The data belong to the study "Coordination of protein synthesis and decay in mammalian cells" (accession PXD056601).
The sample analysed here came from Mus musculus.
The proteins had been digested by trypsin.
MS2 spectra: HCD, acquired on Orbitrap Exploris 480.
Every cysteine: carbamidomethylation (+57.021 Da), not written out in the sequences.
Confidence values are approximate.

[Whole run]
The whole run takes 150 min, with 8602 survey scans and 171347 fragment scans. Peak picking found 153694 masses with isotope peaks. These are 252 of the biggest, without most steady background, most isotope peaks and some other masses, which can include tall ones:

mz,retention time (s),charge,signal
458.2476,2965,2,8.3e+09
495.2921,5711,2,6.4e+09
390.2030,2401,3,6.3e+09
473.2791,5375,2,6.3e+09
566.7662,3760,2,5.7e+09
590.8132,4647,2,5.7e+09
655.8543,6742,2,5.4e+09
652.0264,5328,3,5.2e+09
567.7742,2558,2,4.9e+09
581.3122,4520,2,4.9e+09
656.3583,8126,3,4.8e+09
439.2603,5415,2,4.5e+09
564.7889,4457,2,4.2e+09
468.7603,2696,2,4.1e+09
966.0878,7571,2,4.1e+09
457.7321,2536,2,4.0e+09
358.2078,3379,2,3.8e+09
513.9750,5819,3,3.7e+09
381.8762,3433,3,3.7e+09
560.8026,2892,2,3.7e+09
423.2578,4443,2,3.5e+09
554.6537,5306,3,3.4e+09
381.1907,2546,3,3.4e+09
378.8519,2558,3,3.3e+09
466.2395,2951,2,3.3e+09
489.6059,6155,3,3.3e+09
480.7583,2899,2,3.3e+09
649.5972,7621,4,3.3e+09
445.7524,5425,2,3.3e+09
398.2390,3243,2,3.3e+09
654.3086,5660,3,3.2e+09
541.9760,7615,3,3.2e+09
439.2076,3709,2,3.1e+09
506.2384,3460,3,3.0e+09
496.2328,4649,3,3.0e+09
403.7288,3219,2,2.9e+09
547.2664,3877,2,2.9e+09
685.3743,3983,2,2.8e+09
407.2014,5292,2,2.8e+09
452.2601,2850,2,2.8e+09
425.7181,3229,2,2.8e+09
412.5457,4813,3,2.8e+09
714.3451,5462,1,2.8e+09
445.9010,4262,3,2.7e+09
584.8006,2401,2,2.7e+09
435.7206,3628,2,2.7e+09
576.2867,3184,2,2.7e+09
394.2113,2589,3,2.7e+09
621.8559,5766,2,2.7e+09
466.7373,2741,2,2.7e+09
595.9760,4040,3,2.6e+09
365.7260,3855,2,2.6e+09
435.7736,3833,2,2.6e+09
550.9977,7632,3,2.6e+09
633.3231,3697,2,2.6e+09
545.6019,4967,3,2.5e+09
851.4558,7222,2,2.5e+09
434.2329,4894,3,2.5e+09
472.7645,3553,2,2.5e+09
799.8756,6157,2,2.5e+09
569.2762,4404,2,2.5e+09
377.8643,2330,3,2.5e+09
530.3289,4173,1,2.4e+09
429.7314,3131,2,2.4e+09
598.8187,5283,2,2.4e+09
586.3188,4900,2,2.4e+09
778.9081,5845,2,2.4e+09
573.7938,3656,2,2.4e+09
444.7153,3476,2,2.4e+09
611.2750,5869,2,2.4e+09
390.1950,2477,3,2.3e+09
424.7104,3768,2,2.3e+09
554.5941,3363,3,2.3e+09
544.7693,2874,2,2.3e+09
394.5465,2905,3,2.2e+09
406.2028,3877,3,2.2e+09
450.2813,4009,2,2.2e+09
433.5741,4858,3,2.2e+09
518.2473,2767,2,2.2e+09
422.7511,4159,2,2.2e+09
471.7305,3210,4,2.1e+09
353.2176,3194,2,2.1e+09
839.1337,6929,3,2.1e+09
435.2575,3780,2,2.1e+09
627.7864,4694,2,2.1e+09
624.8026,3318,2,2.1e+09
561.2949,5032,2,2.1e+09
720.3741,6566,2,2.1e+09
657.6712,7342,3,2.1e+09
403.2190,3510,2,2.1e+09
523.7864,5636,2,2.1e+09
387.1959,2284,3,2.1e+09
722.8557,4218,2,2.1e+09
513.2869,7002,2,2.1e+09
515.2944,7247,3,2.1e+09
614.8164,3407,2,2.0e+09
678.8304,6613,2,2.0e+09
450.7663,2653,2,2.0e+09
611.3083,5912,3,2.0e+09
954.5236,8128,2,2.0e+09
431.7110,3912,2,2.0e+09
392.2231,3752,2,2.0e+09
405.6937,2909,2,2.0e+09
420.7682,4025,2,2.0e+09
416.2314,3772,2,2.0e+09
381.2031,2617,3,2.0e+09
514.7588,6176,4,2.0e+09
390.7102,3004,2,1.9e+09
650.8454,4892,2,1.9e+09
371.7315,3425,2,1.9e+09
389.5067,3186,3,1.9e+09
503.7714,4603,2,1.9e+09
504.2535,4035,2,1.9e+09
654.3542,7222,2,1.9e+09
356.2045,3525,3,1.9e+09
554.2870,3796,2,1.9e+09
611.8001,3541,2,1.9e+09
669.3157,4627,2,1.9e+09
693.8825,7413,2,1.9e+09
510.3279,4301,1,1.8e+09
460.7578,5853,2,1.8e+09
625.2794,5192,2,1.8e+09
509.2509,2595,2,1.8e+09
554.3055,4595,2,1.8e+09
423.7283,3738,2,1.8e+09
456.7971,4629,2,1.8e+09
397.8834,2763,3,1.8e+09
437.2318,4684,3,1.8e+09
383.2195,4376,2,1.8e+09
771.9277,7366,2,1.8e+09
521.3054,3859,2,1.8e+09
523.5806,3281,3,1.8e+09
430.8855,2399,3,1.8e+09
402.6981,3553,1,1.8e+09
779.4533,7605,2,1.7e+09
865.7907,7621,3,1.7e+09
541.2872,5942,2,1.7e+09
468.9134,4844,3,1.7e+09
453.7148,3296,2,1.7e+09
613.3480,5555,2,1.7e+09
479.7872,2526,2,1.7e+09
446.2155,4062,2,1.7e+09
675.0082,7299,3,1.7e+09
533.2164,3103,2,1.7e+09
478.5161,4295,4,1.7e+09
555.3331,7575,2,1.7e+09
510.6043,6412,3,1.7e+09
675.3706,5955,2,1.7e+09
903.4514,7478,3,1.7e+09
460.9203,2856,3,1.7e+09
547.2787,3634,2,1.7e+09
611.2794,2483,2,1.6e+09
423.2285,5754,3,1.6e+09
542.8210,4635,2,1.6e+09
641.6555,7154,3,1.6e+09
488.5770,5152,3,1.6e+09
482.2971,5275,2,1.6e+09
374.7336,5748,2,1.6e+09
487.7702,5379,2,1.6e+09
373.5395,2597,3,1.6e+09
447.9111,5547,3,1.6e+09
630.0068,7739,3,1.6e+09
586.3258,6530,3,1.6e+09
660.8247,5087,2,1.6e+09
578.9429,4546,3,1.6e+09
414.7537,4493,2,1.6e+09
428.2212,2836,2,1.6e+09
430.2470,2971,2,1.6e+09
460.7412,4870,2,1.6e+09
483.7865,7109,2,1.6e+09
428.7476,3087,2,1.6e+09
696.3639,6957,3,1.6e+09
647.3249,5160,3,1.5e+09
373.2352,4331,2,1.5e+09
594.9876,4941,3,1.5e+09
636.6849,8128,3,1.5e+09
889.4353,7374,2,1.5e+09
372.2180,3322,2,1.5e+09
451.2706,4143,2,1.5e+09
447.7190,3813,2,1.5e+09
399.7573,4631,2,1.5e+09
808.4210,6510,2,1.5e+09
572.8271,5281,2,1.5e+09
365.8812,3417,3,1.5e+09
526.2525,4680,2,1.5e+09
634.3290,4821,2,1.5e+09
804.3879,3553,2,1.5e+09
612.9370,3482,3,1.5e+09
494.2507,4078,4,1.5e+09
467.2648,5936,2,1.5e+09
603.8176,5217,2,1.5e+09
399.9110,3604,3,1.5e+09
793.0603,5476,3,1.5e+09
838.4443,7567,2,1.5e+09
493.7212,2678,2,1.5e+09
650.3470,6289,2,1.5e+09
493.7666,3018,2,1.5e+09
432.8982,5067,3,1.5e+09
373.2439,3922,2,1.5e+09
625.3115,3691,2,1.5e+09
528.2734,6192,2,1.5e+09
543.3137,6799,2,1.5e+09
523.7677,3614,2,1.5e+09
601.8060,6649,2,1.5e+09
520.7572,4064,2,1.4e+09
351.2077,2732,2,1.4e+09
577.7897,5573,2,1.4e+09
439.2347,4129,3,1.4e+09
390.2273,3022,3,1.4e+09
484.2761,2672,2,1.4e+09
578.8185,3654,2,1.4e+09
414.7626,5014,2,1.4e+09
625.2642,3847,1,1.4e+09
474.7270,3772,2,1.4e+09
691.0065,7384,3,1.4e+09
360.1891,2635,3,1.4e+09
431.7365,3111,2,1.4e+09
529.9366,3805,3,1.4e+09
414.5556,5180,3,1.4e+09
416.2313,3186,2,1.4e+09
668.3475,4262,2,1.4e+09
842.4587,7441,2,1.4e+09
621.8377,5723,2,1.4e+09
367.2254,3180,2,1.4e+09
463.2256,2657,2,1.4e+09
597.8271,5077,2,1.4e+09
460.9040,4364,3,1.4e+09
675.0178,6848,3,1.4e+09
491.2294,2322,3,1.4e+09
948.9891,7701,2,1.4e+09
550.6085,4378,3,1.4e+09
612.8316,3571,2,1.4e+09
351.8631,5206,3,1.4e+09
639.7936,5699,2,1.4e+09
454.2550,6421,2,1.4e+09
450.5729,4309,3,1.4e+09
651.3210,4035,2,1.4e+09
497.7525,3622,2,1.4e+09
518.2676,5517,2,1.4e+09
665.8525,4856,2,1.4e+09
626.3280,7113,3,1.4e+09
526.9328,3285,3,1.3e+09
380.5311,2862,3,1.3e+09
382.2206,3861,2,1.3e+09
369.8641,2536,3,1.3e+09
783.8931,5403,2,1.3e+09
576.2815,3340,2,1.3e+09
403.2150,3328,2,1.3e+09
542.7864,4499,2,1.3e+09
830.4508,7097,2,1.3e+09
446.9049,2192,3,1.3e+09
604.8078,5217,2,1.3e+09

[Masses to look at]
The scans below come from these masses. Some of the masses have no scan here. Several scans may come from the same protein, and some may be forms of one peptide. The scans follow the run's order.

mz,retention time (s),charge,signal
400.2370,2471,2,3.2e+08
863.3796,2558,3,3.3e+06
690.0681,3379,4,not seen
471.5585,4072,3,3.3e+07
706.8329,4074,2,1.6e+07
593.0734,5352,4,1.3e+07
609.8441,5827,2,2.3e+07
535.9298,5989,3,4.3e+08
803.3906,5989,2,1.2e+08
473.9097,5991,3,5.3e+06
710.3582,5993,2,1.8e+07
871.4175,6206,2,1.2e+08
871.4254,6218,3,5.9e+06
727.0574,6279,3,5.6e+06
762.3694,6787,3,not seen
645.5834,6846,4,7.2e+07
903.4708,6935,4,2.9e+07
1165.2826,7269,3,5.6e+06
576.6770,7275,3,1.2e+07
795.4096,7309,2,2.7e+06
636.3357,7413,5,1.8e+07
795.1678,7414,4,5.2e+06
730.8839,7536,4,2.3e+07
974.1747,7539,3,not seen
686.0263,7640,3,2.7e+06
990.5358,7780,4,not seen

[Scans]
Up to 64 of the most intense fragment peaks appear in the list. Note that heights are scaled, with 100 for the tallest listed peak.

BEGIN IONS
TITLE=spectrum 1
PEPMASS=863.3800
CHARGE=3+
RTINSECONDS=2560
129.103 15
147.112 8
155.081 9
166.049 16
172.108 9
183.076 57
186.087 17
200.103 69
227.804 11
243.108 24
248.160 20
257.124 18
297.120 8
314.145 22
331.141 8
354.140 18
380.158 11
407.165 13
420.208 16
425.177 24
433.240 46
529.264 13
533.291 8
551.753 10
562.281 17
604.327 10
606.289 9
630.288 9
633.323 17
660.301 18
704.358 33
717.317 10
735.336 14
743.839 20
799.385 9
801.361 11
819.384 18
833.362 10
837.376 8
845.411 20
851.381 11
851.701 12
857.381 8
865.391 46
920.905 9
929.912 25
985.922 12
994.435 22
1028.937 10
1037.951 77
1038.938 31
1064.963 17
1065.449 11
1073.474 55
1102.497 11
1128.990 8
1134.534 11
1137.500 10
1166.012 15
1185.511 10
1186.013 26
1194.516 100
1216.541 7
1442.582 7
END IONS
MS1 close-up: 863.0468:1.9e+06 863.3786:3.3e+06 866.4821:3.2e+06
Peptide call: no confident match
Some peaks fit a peptide that may have been co-isolated: AQGGQASEEGADRNGGPGEDAAEGQTK/3 at m/z 863.04, with y1 147.11; b2 200.10; y2 248.16; b3 257.12; b4 314.15; y4 433.24; y5 562.28; y6 633.32; y7 704.36; y8 819.38; y11 1102.50; y13 1216.54

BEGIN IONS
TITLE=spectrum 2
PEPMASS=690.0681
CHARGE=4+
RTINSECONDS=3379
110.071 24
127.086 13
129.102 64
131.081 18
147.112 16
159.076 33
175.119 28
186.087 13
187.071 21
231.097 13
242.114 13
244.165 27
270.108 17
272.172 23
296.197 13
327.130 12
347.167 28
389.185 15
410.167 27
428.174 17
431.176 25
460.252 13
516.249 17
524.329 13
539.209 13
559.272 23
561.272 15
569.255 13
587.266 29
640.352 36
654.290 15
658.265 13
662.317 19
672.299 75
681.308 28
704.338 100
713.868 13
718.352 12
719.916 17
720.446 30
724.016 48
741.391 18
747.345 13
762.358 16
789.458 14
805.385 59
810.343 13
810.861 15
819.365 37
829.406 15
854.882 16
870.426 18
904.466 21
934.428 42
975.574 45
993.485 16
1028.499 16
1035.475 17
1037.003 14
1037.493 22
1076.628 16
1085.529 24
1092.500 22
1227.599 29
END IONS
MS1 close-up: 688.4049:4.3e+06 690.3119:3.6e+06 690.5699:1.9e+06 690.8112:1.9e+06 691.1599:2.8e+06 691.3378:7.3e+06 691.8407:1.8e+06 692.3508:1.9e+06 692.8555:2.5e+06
Peptide call: TGQGEDPSSDELDKEQHDVTNATRK (90%)
Interpreted peaks: y1 147.11; y7 789.46; y12 2+ 713.87; y17 2+ 993.49; y18 2+ 1037.00; y19 2+ 1085.53; y19 3+ 724.02; y20 3+ 762.36; y21 3+ 805.39; b2 159.08; y1-H2O 129.10; y18-NH3 2+ 1028.50; b3-NH3 270.11; b4-NH3 327.13; a2 131.08; imm H 110.07

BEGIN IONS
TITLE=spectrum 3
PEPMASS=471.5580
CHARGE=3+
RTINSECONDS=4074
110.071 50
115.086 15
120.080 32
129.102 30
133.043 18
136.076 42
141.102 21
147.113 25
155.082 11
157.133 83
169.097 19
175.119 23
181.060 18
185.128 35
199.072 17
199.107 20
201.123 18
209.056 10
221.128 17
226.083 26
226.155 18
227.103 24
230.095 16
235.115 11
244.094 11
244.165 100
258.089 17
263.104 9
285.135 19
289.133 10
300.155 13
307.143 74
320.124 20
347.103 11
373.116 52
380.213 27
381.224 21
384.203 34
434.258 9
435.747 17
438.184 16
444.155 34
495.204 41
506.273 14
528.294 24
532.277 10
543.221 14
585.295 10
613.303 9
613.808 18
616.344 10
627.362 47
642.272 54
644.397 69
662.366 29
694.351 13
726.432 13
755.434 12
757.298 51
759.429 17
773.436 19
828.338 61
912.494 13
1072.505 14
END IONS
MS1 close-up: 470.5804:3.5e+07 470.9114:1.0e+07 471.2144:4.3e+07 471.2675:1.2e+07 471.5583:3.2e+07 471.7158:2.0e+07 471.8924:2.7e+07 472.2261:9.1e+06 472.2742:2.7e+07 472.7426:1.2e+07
Peptide call: ENPCDAVVFHPK (99%)
Interpreted peaks: y1 147.11; y2 244.17; y3 381.22; y4 528.29; y5 627.36; y6 726.43; y8 912.49; y10 2+ 585.30; b2 244.09; y1-H2O 129.10; y2-H2O 226.16; b2-H2O 226.08; int. CDA 347.10; int. PCD 373.12; int. VFH 384.20; int. PCDA 444.16; int. PCDAV 543.22; imm H 110.07; imm F 120.08; imm C(cam) 133.04

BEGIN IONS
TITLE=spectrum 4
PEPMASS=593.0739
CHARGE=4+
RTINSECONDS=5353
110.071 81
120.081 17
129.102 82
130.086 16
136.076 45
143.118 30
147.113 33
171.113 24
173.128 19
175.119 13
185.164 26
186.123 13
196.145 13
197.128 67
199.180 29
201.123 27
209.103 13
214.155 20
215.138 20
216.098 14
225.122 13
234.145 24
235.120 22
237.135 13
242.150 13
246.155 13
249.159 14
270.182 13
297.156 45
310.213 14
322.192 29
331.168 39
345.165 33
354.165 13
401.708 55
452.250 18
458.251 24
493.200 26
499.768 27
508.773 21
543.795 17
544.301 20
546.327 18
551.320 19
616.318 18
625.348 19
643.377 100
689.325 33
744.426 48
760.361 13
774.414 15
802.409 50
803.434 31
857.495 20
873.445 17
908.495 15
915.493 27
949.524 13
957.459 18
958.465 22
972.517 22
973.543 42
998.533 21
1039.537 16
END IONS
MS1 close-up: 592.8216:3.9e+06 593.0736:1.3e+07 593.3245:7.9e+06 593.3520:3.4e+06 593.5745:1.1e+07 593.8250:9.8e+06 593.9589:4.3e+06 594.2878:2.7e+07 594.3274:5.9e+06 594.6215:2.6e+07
Peptide call: QLEVVHTLDGKEYITPAQISK (90%)
Interpreted peaks: y1 147.11; y2 234.15; y5 546.33; y6 643.38; y6 2+ 322.19; y7 744.43; b2 242.15; y1-H2O 129.10; y1-NH3 130.09; b2-NH3 225.12; b3-NH3 354.17; b4-H2O 452.25; b5-H2O 551.32; a2 214.16; int. PAQ 297.16; imm H 110.07; imm Y 136.08

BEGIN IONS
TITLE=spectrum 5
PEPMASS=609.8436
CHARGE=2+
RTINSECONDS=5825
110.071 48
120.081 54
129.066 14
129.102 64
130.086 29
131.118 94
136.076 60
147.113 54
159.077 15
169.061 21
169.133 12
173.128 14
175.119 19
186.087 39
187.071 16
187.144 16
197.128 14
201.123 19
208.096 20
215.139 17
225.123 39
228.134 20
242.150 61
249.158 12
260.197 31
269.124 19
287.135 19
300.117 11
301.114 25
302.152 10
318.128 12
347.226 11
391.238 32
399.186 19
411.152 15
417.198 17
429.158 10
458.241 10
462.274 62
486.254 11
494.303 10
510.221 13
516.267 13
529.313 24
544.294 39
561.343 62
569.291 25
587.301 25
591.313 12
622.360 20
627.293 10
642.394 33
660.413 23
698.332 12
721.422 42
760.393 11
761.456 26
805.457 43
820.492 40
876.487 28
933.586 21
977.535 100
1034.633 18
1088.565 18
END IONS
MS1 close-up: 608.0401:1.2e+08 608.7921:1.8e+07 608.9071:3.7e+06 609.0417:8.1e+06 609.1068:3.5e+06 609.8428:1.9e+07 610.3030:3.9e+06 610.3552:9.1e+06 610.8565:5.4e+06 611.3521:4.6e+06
Peptide call: IQTDTVVAMLK (99%)
Interpreted peaks: y1 147.11; y2 260.20; y3 391.24; y4 462.27; y5 561.34; y6 660.41; y7 761.46; y8 876.49; y9 977.54; b2 242.15; y1-H2O 129.10; y1-NH3 130.09; y10-NH3 1088.57; y10-H2O 2+ 544.29; b2-NH3 225.12; int. TDT-H2O 300.12; int. VAM 302.15; int. TDT 318.13; int. TDTV 417.20
Another precursor seems to contribute: DANLYISGLPR/2 at m/z 609.83, with y1 175.12; b2 187.07; b3 301.11; y5 529.31; y6 642.39; y7 805.46

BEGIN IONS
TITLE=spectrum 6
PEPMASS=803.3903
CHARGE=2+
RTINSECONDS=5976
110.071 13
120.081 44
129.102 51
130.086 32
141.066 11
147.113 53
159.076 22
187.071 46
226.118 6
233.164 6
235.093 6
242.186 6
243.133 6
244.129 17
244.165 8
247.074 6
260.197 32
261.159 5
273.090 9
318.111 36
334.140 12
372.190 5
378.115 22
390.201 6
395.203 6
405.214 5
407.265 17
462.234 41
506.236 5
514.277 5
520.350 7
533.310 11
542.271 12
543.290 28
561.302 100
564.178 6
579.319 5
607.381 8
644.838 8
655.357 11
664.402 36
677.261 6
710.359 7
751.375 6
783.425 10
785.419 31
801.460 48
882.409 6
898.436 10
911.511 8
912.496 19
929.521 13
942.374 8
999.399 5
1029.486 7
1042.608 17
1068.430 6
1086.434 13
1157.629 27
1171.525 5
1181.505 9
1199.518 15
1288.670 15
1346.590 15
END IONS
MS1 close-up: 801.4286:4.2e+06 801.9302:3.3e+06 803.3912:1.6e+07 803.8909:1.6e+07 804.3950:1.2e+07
Peptide call: GEMMDLQHGSLFLK (99%)
Interpreted peaks: y1 147.11; y2 260.20; y3 407.27; y4 520.35; y5 607.38; y6 664.40; y7 801.46; y8 929.52; y9 1042.61; y10 1157.63; y10 2+ 579.32; y11 1288.67; y11 2+ 644.84; y12 2+ 710.36; b2 187.07; b3 318.11; b5 564.18; b6 677.26; b8 942.37; b9 999.40; b10 1086.43; b11 1199.52; b12 1346.59; y1-H2O 129.10; y1-NH3 130.09; y2-H2O 242.19; y8-H2O 911.51; y8-NH3 912.50; b10-H2O 1068.43; b11-H2O 1181.51; a2 159.08; a11 1171.53; int. LF-CO 233.16; int. MD 247.07; int. LF 261.16; int. MMD 378.12; int. HGSL 395.20; int. GSLF 405.21; imm H 110.07; imm F 120.08

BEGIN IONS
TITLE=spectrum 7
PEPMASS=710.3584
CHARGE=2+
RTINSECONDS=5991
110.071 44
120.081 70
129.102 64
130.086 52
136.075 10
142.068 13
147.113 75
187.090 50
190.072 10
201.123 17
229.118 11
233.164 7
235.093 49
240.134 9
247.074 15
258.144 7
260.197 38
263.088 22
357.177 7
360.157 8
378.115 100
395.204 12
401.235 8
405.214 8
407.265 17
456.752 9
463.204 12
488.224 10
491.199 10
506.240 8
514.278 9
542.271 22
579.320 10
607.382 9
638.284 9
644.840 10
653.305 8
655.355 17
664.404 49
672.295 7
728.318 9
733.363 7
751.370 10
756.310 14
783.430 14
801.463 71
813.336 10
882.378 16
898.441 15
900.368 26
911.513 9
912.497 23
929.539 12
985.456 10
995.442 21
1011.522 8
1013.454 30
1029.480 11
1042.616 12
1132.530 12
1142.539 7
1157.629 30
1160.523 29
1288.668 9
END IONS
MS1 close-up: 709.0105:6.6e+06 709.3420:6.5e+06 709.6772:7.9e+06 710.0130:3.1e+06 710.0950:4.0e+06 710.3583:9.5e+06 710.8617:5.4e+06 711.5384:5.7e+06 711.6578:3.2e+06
Against scan 6, this peptide measures about 186.06 Da lighter. The peaks in common include that scan's y3, y5, y6, y7, y10, y10 2+, y11 and y11 2+. Moved by the same mass: that scan's b5 to 378.12 (b3 here), b6 to 491.20 (b4 here), b8 to 756.31 (b6 here), b9 to 813.34 (b7 here), b10 to 900.37 (b8 here).
Peptide call: MMDLQHGSLFLK (99%)
Interpreted peaks: y1 147.11; y2 260.20; y3 407.27; y5 607.38; y6 664.40; y7 801.46; y7 2+ 401.24; y10 1157.63; y10 2+ 579.32; y11 1288.67; y11 2+ 644.84; b2 263.09; b3 378.12; b4 491.20; b6 756.31; b7 813.34; b8 900.37; b9 1013.45; b10 1160.52; y1-H2O 129.10; y1-NH3 130.09; y8-H2O 911.51; y8-NH3 912.50; y8-NH3 2+ 456.75; b9-H2O 995.44; a2 235.09; a4 463.20; a6 728.32; a9 985.46; a10 1132.53; int. SL 201.12; int. DL 229.12; int. GSL-H2O 240.13; int. MD 247.07; int. GSL 258.14; int. DLQ 357.18; int. MDL 360.16; int. HGSL 395.20; int. GSLF 405.21; imm H 110.07; imm F 120.08

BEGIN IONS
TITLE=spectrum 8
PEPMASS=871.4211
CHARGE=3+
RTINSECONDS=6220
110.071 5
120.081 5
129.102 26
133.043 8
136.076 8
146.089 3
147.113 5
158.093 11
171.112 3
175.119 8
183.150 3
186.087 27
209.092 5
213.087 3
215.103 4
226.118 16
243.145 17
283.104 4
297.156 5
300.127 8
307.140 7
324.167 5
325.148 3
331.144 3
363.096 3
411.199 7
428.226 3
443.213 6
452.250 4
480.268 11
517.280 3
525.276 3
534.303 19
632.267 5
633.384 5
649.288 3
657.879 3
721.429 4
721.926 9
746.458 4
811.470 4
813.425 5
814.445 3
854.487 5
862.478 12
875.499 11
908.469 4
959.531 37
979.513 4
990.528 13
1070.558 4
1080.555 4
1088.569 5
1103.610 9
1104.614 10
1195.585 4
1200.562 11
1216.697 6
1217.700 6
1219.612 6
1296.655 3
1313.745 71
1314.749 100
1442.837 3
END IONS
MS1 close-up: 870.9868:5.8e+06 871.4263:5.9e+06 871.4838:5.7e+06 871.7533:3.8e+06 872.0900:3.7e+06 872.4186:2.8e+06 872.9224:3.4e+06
Peptide call: LGCSDVINYSGNLMEPPFQSQKK (90%)
Interpreted peaks: y1 147.11; y7 862.48; y8 959.53; y8 2+ 480.27; y9 1088.57; y10 1219.61; b2 171.11; b3 331.14; b6 632.27; y1-H2O 129.10; y9-H2O 1070.56; imm F 120.08; imm C(cam) 133.04; imm Y 136.08

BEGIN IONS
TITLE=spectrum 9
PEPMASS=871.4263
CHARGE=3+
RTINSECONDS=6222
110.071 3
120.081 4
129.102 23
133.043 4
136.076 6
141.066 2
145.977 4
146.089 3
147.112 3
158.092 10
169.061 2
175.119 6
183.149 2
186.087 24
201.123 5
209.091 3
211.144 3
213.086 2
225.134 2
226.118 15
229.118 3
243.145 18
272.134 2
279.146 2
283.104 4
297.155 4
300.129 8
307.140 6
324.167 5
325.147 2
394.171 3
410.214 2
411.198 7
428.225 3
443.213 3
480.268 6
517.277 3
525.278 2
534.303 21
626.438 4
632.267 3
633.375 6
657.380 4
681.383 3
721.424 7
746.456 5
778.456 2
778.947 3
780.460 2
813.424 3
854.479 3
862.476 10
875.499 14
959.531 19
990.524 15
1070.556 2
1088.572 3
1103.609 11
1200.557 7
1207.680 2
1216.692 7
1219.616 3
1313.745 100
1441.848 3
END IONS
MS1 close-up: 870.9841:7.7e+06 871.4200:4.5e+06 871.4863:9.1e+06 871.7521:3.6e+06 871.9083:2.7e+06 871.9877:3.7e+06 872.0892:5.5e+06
The same precursor as scan 8 and at about the same time. The peaks in common include scan 8's b6, y1, y7, y8, y8 2+, y9 and y10.
Peptide call: LGCSDVINYSGNLMEPPFQSQKK (90%)
Interpreted peaks: y1 147.11; y7 862.48; y8 959.53; y8 2+ 480.27; y9 1088.57; y10 1219.62; b6 632.27; y1-H2O 129.10; y9-H2O 1070.56; imm F 120.08; imm C(cam) 133.04; imm Y 136.08

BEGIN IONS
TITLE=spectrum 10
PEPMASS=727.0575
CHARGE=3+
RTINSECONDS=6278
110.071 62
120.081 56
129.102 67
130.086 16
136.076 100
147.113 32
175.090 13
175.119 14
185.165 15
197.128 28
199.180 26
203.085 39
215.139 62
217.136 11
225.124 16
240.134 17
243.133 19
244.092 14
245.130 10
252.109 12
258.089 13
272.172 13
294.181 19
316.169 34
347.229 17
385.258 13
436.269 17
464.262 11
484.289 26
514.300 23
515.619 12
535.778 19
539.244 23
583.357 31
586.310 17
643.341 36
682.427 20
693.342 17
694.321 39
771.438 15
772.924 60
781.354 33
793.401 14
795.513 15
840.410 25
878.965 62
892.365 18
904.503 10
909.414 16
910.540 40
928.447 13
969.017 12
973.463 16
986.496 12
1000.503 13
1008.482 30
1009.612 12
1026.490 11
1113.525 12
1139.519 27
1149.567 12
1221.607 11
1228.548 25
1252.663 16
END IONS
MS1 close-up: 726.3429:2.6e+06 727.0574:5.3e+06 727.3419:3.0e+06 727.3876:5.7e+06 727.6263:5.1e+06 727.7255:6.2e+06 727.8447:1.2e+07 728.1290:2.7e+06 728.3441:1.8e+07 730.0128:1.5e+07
Peptide call: ELENALEKNEVDLVVHSLK (99%)
Interpreted peaks: y1 147.11; y3 347.23; y4 484.29; y5 583.36; y6 682.43; y7 795.51; y8 910.54; y9 1009.61; y16 2+ 904.50; y17 2+ 969.02; b2 243.13; y1-H2O 129.10; y1-NH3 130.09; b2-H2O 225.12; b5-H2O 539.24; a2 215.14; imm H 110.07
Another precursor seems to contribute: MAIMVQSPMFDGK/2 at m/z 727.85, with b2 203.09; b3 316.17; y6 694.32; y7 781.35; y8 909.41; y9 1008.48; y10 1139.52

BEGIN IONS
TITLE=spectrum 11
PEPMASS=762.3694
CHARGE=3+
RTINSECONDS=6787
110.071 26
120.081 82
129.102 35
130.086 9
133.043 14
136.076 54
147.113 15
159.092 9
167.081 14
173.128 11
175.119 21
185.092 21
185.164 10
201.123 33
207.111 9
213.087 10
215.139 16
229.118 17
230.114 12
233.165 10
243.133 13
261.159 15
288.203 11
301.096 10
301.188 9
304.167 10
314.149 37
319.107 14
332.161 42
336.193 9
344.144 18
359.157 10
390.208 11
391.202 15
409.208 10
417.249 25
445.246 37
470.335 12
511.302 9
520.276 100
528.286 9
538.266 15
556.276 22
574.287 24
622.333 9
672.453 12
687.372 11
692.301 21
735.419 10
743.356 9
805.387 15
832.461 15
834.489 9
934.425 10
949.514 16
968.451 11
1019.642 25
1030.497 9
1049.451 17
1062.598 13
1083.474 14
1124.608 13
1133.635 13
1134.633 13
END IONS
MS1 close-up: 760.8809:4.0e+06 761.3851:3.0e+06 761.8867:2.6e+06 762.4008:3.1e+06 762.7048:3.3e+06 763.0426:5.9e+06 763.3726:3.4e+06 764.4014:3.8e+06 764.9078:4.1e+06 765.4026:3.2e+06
Peptide call: KKPDITFMFQDEIEDCLR (90%)
Interpreted peaks: y1 175.12; y2 288.20; y5 692.30; y6 805.39; y7 934.43; y8 1049.45; b2 2+ 129.10; imm F 120.08; imm C(cam) 133.04

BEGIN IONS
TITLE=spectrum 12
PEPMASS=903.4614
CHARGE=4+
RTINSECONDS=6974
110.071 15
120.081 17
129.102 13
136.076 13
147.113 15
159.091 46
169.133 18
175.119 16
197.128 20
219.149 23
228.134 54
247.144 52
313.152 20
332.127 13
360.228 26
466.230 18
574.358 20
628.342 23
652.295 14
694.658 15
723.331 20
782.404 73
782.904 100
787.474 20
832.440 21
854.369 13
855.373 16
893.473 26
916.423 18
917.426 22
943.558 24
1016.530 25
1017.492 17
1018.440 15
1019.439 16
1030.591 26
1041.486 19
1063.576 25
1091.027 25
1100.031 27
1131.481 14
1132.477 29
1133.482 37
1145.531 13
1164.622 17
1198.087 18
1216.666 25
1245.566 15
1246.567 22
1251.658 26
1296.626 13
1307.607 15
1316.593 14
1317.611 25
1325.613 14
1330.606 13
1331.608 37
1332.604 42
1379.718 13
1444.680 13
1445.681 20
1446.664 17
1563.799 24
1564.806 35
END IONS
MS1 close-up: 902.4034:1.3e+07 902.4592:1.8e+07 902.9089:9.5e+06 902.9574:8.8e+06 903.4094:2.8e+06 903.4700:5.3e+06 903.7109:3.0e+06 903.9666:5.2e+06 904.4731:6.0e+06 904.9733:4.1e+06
Peptide call: LGVHALSCHGWVLGEHGDSSVPVWSGVNVAGVSLK (60%)
Interpreted peaks: y1 147.11; y6 574.36; y8 787.47; y10 943.56; y11 1030.59; y12 1216.67; b21 2+ 1100.03; b23 2+ 1198.09; y1-H2O 129.10; b20-H2O 2+ 1041.49; b21-H2O 2+ 1091.03; imm H 110.07; imm W 159.09
Another precursor seems to contribute: LNMEAINYMAADGDFK/2 at m/z 901.90, with b2 228.13; y4 466.23; y6 652.30; y7 723.33; y8 854.37; y10 1131.48

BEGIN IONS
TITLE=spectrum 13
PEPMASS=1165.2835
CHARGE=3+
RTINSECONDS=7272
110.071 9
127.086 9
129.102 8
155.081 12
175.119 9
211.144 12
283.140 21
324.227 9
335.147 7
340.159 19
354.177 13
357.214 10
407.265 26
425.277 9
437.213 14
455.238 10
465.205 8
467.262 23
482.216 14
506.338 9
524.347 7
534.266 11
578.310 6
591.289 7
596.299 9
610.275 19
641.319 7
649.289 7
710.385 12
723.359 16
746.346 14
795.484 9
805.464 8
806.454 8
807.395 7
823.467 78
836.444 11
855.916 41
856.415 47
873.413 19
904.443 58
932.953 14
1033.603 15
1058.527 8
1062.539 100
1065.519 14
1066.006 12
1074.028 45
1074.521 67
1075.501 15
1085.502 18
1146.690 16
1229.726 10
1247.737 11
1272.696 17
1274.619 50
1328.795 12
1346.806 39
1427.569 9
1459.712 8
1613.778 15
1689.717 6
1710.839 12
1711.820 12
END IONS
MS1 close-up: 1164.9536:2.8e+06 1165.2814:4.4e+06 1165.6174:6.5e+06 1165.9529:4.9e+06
Peptide call: unknown

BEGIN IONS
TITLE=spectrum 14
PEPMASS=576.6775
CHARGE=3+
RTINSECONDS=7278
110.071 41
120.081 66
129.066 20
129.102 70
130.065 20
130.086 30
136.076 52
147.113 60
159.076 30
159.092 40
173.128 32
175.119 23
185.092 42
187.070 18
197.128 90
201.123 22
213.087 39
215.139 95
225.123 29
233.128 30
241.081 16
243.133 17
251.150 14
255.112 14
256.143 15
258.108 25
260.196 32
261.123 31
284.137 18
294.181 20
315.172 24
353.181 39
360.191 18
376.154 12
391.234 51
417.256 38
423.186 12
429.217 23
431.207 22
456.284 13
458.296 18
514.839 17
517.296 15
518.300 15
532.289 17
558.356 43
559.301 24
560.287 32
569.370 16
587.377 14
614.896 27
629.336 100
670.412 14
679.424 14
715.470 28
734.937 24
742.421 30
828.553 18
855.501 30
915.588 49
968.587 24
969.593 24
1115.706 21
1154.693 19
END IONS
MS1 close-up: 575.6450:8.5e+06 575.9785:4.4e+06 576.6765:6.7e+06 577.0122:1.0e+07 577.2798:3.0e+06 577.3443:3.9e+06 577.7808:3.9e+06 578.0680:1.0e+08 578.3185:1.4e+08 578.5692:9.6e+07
Peptide call: ELQELSLSIKDLVLK (99%)
Interpreted peaks: y1 147.11; y2 260.20; y5 587.38; y6 715.47; y7 828.55; y8 915.59; y8 2+ 458.30; y9 2+ 514.84; y10 1115.71; y10 2+ 558.36; y11 2+ 614.90; y12 2+ 679.42; b2 243.13; y1-H2O 129.10; y1-NH3 130.09; y5-H2O 569.37; y12-H2O 2+ 670.41; y13-NH3 2+ 734.94; b2-H2O 225.12; b3-H2O 353.18; a2 215.14; int. KDLV 456.28

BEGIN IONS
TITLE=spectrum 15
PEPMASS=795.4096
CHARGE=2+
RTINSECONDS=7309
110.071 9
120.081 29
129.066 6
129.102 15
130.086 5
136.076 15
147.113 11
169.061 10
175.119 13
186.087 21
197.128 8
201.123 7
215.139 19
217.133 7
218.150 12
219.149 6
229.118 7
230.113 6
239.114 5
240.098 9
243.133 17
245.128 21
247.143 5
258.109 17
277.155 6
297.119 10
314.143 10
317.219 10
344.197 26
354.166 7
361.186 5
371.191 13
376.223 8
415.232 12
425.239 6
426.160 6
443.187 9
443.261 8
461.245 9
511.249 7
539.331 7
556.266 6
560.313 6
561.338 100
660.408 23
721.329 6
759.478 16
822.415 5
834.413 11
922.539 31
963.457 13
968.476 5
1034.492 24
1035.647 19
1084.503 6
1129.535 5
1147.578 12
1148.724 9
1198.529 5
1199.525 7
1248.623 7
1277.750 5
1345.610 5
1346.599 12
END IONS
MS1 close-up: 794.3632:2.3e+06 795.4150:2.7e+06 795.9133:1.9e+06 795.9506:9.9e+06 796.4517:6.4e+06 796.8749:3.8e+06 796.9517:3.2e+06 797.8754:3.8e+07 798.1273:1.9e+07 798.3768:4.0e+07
Peptide call: LDLTLAELQEMASR (99%)
Interpreted peaks: y1 175.12; y6 721.33; y7 834.41; y8 963.46; y9 1034.49; y10 1147.58; y11 1248.62; b2 229.12; b4-H2O 425.24; a2 201.12
Another precursor seems to contribute: GQQELLYVVPFVAK/2 at m/z 795.95, with y1 147.11; b2 186.09; y2 218.15; b3 314.14; y3 317.22; b4 443.19; y5 561.34; y6 660.41; y7 759.48; y8 922.54; y11 1277.75

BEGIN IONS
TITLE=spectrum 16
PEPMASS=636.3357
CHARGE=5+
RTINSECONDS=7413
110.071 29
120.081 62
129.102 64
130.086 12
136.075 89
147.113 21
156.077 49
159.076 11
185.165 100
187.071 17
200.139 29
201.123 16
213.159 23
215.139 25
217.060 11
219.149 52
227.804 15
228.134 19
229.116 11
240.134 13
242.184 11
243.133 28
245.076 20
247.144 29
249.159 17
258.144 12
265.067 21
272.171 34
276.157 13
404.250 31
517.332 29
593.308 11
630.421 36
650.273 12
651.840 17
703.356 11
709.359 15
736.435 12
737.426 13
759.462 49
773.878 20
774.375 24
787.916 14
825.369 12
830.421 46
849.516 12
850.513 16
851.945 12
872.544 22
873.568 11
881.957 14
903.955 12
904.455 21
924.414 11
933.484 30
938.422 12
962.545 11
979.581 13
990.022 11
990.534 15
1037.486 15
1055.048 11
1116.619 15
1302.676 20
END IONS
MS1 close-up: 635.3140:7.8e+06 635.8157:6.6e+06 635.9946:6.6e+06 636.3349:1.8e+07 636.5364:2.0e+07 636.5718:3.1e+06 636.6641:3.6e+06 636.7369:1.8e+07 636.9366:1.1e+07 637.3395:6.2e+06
Peptide call: LVENHLDSEIQKLDQIGEDELELLKEK (99%)
Interpreted peaks: y1 147.11; y2 276.16; y3 404.25; y4 517.33; y5 630.42; y6 759.46; y7 872.54; y9 1116.62; y11 1302.68; y11 2+ 651.84; b2 213.16; b5 593.31; b9 1037.49; b15 2+ 881.96; y1-H2O 129.10; y1-NH3 130.09; y2-H2O 258.14; a2 185.17; imm H 110.07

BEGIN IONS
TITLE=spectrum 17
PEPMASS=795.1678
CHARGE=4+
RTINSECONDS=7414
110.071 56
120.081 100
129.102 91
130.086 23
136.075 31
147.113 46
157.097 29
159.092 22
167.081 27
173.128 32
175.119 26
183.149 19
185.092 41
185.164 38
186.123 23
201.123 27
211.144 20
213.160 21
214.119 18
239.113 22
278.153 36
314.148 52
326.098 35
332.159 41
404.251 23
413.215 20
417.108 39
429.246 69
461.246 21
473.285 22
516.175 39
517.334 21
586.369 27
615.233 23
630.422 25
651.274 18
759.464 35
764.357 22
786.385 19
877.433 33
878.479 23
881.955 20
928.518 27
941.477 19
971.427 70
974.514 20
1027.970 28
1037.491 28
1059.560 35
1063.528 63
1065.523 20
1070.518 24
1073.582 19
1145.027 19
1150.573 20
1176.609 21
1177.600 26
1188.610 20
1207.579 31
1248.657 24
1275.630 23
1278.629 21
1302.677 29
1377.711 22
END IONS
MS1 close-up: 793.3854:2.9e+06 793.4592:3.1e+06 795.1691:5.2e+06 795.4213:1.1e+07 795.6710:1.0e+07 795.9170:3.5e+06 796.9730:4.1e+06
The same neutral mass as scan 16, at another charge and at about the same time. Recurring here: that scan's b9, b15 2+, y1, y3, y4, y5, y6 and y11.
Peptide call: LVENHLDSEIQKLDQIGEDELELLKEK (90%)
Interpreted peaks: y1 147.11; y3 404.25; y4 517.33; y5 630.42; y6 759.46; y11 1302.68; b2 213.16; b9 1037.49; b10 1150.57; b11 1278.63; b15 2+ 881.96; y1-H2O 129.10; y1-NH3 130.09; a2 185.16; imm H 110.07
Another precursor seems to contribute: SLNSEMDNILANLR/2 at m/z 795.40, with y1 175.12; b2 201.12; y4 473.29; y5 586.37; y8 928.52; y9 1059.56; y10 1188.61; y11 1275.63

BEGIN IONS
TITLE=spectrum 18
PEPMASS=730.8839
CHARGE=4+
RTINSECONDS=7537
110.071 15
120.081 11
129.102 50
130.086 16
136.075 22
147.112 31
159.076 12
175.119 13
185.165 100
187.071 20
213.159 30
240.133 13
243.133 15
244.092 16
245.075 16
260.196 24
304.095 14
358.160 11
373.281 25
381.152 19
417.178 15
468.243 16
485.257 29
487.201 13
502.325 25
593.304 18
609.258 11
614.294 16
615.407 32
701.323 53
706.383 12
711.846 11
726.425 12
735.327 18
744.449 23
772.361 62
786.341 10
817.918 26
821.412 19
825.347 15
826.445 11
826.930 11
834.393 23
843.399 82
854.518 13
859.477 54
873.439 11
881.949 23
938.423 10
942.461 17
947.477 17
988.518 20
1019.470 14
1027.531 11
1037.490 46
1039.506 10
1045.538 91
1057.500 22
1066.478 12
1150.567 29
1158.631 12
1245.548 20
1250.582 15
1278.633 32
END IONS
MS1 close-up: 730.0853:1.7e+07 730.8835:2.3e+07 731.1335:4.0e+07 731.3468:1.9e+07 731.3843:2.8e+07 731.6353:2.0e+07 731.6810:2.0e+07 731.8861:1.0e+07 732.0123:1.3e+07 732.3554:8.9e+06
Against scan 17, the neutral mass is about 257.14 Da lighter. Recurring here: that scan's b2, b9, b10, b11, b15 2+ and y1. Shifted by that mass: that scan's y4 to 260.20 (y2 here), y5 to 373.28 (y3 here), y6 to 502.33 (y4 here), y11 to 1045.54 (y9 here).
Peptide call: LVENHLDSEIQKLDQIGEDELELLK (99%)
Interpreted peaks: y1 147.11; y2 260.20; y3 373.28; y4 502.33; y5 615.41; y6 744.45; y7 859.48; y8 988.52; y9 1045.54; y10 1158.63; b2 213.16; b5 593.30; b6 706.38; b7 821.41; b9 1037.49; b10 1150.57; b11 1278.63; b14 2+ 817.92; b15 2+ 881.95; y1-H2O 129.10; y1-NH3 130.09; y9-H2O 1027.53; b9-H2O 1019.47; b15-NH3 2+ 873.44; a2 185.17; int. GE-CO 159.08; int. GE 187.07; int. EI 243.13; int. EN 244.09; int. ED 245.08; int. DEL 358.16; int. ENH 381.15; int. ELEL 485.26; int. EDEL 487.20; imm H 110.07
Another precursor seems to contribute: AGYTDQVVIGMDVAASEFYR/3 at m/z 731.35, with y1 175.12; y4 614.29; y5 701.32; b7 735.33; y6 772.36; b8 834.39; y7 843.40; y8 942.46; b9 947.48; y9 1057.50; y11 1245.55

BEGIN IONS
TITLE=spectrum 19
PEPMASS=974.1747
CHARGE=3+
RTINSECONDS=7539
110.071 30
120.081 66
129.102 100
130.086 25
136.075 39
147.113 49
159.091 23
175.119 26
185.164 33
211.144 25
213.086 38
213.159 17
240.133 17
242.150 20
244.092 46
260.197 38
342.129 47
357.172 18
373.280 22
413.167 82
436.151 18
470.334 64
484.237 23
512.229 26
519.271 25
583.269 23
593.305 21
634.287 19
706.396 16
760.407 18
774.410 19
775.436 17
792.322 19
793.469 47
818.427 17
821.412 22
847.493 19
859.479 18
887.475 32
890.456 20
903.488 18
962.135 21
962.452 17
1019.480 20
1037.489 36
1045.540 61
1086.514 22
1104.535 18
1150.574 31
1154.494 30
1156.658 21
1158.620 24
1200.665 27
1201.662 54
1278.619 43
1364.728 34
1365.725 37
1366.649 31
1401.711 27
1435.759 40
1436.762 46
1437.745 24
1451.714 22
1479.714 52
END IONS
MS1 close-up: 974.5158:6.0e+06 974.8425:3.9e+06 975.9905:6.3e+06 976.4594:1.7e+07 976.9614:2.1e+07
The same neutral mass as scan 18, in a different charge state and at about the same time. Recurring here: that scan's b10, b11, y1, y2, y3, y7, y9 and y10.
Peptide call: LVENHLDSEIQKLDQIGEDELELLK (99%)
Interpreted peaks: y1 147.11; y2 260.20; y3 373.28; y7 859.48; y9 1045.54; y10 1158.62; y12 1401.71; b2 213.16; b5 593.31; b7 821.41; b9 1037.49; b10 1150.57; b11 1278.62; b13 2+ 760.41; y1-H2O 129.10; y1-NH3 130.09; b9-H2O 1019.48; a2 185.16; imm H 110.07

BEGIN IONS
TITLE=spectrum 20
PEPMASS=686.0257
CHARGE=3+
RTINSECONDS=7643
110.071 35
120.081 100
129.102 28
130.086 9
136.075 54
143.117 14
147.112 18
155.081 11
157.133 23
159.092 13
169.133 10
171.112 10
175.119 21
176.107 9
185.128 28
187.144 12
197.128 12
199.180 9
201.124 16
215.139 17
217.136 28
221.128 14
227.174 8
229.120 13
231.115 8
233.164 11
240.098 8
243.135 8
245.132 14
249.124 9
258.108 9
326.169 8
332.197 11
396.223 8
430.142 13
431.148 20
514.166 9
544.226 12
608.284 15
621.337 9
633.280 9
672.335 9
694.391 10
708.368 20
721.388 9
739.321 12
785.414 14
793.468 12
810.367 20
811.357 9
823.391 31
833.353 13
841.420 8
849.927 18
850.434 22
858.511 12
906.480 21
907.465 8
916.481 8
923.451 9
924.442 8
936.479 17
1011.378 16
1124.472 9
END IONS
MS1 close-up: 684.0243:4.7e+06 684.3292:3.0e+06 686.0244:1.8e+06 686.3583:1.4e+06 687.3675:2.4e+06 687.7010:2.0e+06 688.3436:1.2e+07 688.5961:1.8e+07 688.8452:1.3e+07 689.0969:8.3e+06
Peptide call: ALYPGIQFEIIAMSTTGDK picked at isotope +1 (90%)
Interpreted peaks: y1 147.11; y6 608.28; y7 739.32; y8 810.37; y9 923.45; b2 185.13; y1-H2O 129.10; y1-NH3 130.09; a2 157.13; int. PGIQ 396.22; int. PGIQFE 672.34; imm F 120.08; imm Y 136.08

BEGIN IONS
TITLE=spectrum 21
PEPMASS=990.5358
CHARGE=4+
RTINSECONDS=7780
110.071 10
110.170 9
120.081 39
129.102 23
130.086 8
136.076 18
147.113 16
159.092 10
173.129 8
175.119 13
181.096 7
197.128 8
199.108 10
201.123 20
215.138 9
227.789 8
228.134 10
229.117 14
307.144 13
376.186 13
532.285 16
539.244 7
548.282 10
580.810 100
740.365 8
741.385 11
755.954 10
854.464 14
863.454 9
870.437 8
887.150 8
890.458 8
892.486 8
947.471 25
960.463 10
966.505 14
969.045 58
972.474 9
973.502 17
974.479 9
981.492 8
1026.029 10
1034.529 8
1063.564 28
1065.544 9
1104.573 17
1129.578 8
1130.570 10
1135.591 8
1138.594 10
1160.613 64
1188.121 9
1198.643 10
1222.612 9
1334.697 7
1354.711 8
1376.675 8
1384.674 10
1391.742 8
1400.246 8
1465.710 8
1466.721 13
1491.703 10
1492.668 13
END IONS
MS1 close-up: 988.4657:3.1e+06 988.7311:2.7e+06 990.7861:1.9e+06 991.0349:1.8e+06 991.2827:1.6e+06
Peptide call: ELENALEKNEVDLVVHSLKDVPTILPPGFTIGAICK (90%)
Interpreted peaks: y1 147.11; y2 307.14; y5 548.28; y9 966.51; y10 1063.56; y10 2+ 532.29; y11 1160.61; y11 2+ 580.81; b12 1384.67; b20 2+ 1138.59; b21 2+ 1188.12; b25 2+ 1400.25; y1-H2O 129.10; y1-NH3 130.09; b5-H2O 539.24; b13-H2O 2+ 740.37; b20-H2O 2+ 1129.58; b24-H2O 2+ 1334.70; b25-NH3 2+ 1391.74; a2 215.14; int. SL-CO 173.13; int. PT-H2O 181.10; int. VP 197.13; int. PT 199.11; int. SL 201.12; int. EV 229.12; imm H 110.07; imm F 120.08

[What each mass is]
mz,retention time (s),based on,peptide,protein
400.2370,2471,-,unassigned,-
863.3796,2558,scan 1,unassigned,-
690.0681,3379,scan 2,TGQGEDPSSDELDKEQHDVTNATRK,Ufl1
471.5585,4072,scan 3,ENPCDAVVFHPK,Hmbs
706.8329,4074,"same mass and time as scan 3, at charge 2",ENPCDAVVFHPK,Hmbs
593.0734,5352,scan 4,QLEVVHTLDGKEYITPAQISK,Ufl1
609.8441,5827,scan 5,IQTDTVVAMLK,Hmbs
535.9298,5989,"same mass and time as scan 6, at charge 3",GEMMDLQHGSLFLK,Ldha
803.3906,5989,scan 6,GEMMDLQHGSLFLK,Ldha
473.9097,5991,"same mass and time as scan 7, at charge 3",MMDLQHGSLFLK,Ldha
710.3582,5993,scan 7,MMDLQHGSLFLK,Ldha
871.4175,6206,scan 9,LGCSDVINYSGNLMEPPFQSQKK,Txndc9
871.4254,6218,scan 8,LGCSDVINYSGNLMEPPFQSQKK,Txndc9
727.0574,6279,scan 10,ELENALEKNEVDLVVHSLK,Hmbs
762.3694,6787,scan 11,KKPDITFMFQDEIEDCLR,Ufl1
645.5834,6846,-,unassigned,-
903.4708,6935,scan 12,LGVHALSCHGWVLGEHGDSSVPVWSGVNVAGVSLK (uncertain),"Ldha, if the peptide is right"
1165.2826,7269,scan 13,unassigned,-
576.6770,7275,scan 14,ELQELSLSIKDLVLK,Ufl1
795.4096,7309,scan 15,LDLTLAELQEMASR,Tp53bp2
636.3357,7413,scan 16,LVENHLDSEIQKLDQIGEDELELLKEK,Txndc9
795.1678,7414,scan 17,LVENHLDSEIQKLDQIGEDELELLKEK,Txndc9
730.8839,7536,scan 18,LVENHLDSEIQKLDQIGEDELELLK,Txndc9
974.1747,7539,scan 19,LVENHLDSEIQKLDQIGEDELELLK,Txndc9
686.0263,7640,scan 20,ALYPGIQFEIIAMSTTGDK picked at isotope +1,Hmbs
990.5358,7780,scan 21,ELENALEKNEVDLVVHSLKDVPTILPPGFTIGAICK,Hmbs

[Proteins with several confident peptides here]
- Scans 2, 4, 11 and 14: 4 peptides of E3 UFM1-protein ligase 1 (Ufl1, Q8CCJ3). These scans cover residues 44-64, 470-487 and 745-784 of its 793 residues.
- Scans 3, 5, 10, 20 and 21: 5 peptides of Porphobilinogen deaminase (Hmbs, P22907). These scans cover residues 33-62, 80-115 and 117-128 of its 361 residues.
- Scans 6 and 7: 2 peptides of L-lactate dehydrogenase A chain (Ldha, P06151). These scans cover residues 60-73 of its 332 residues. Scan 12 may belong here too.
- Scans 8, 9, 16, 17, 18 and 19: 3 peptides of Thioredoxin domain-containing protein 9 (Txndc9, Q9CQ79). These scans cover residues 24-50 and 179-201 of its 226 residues.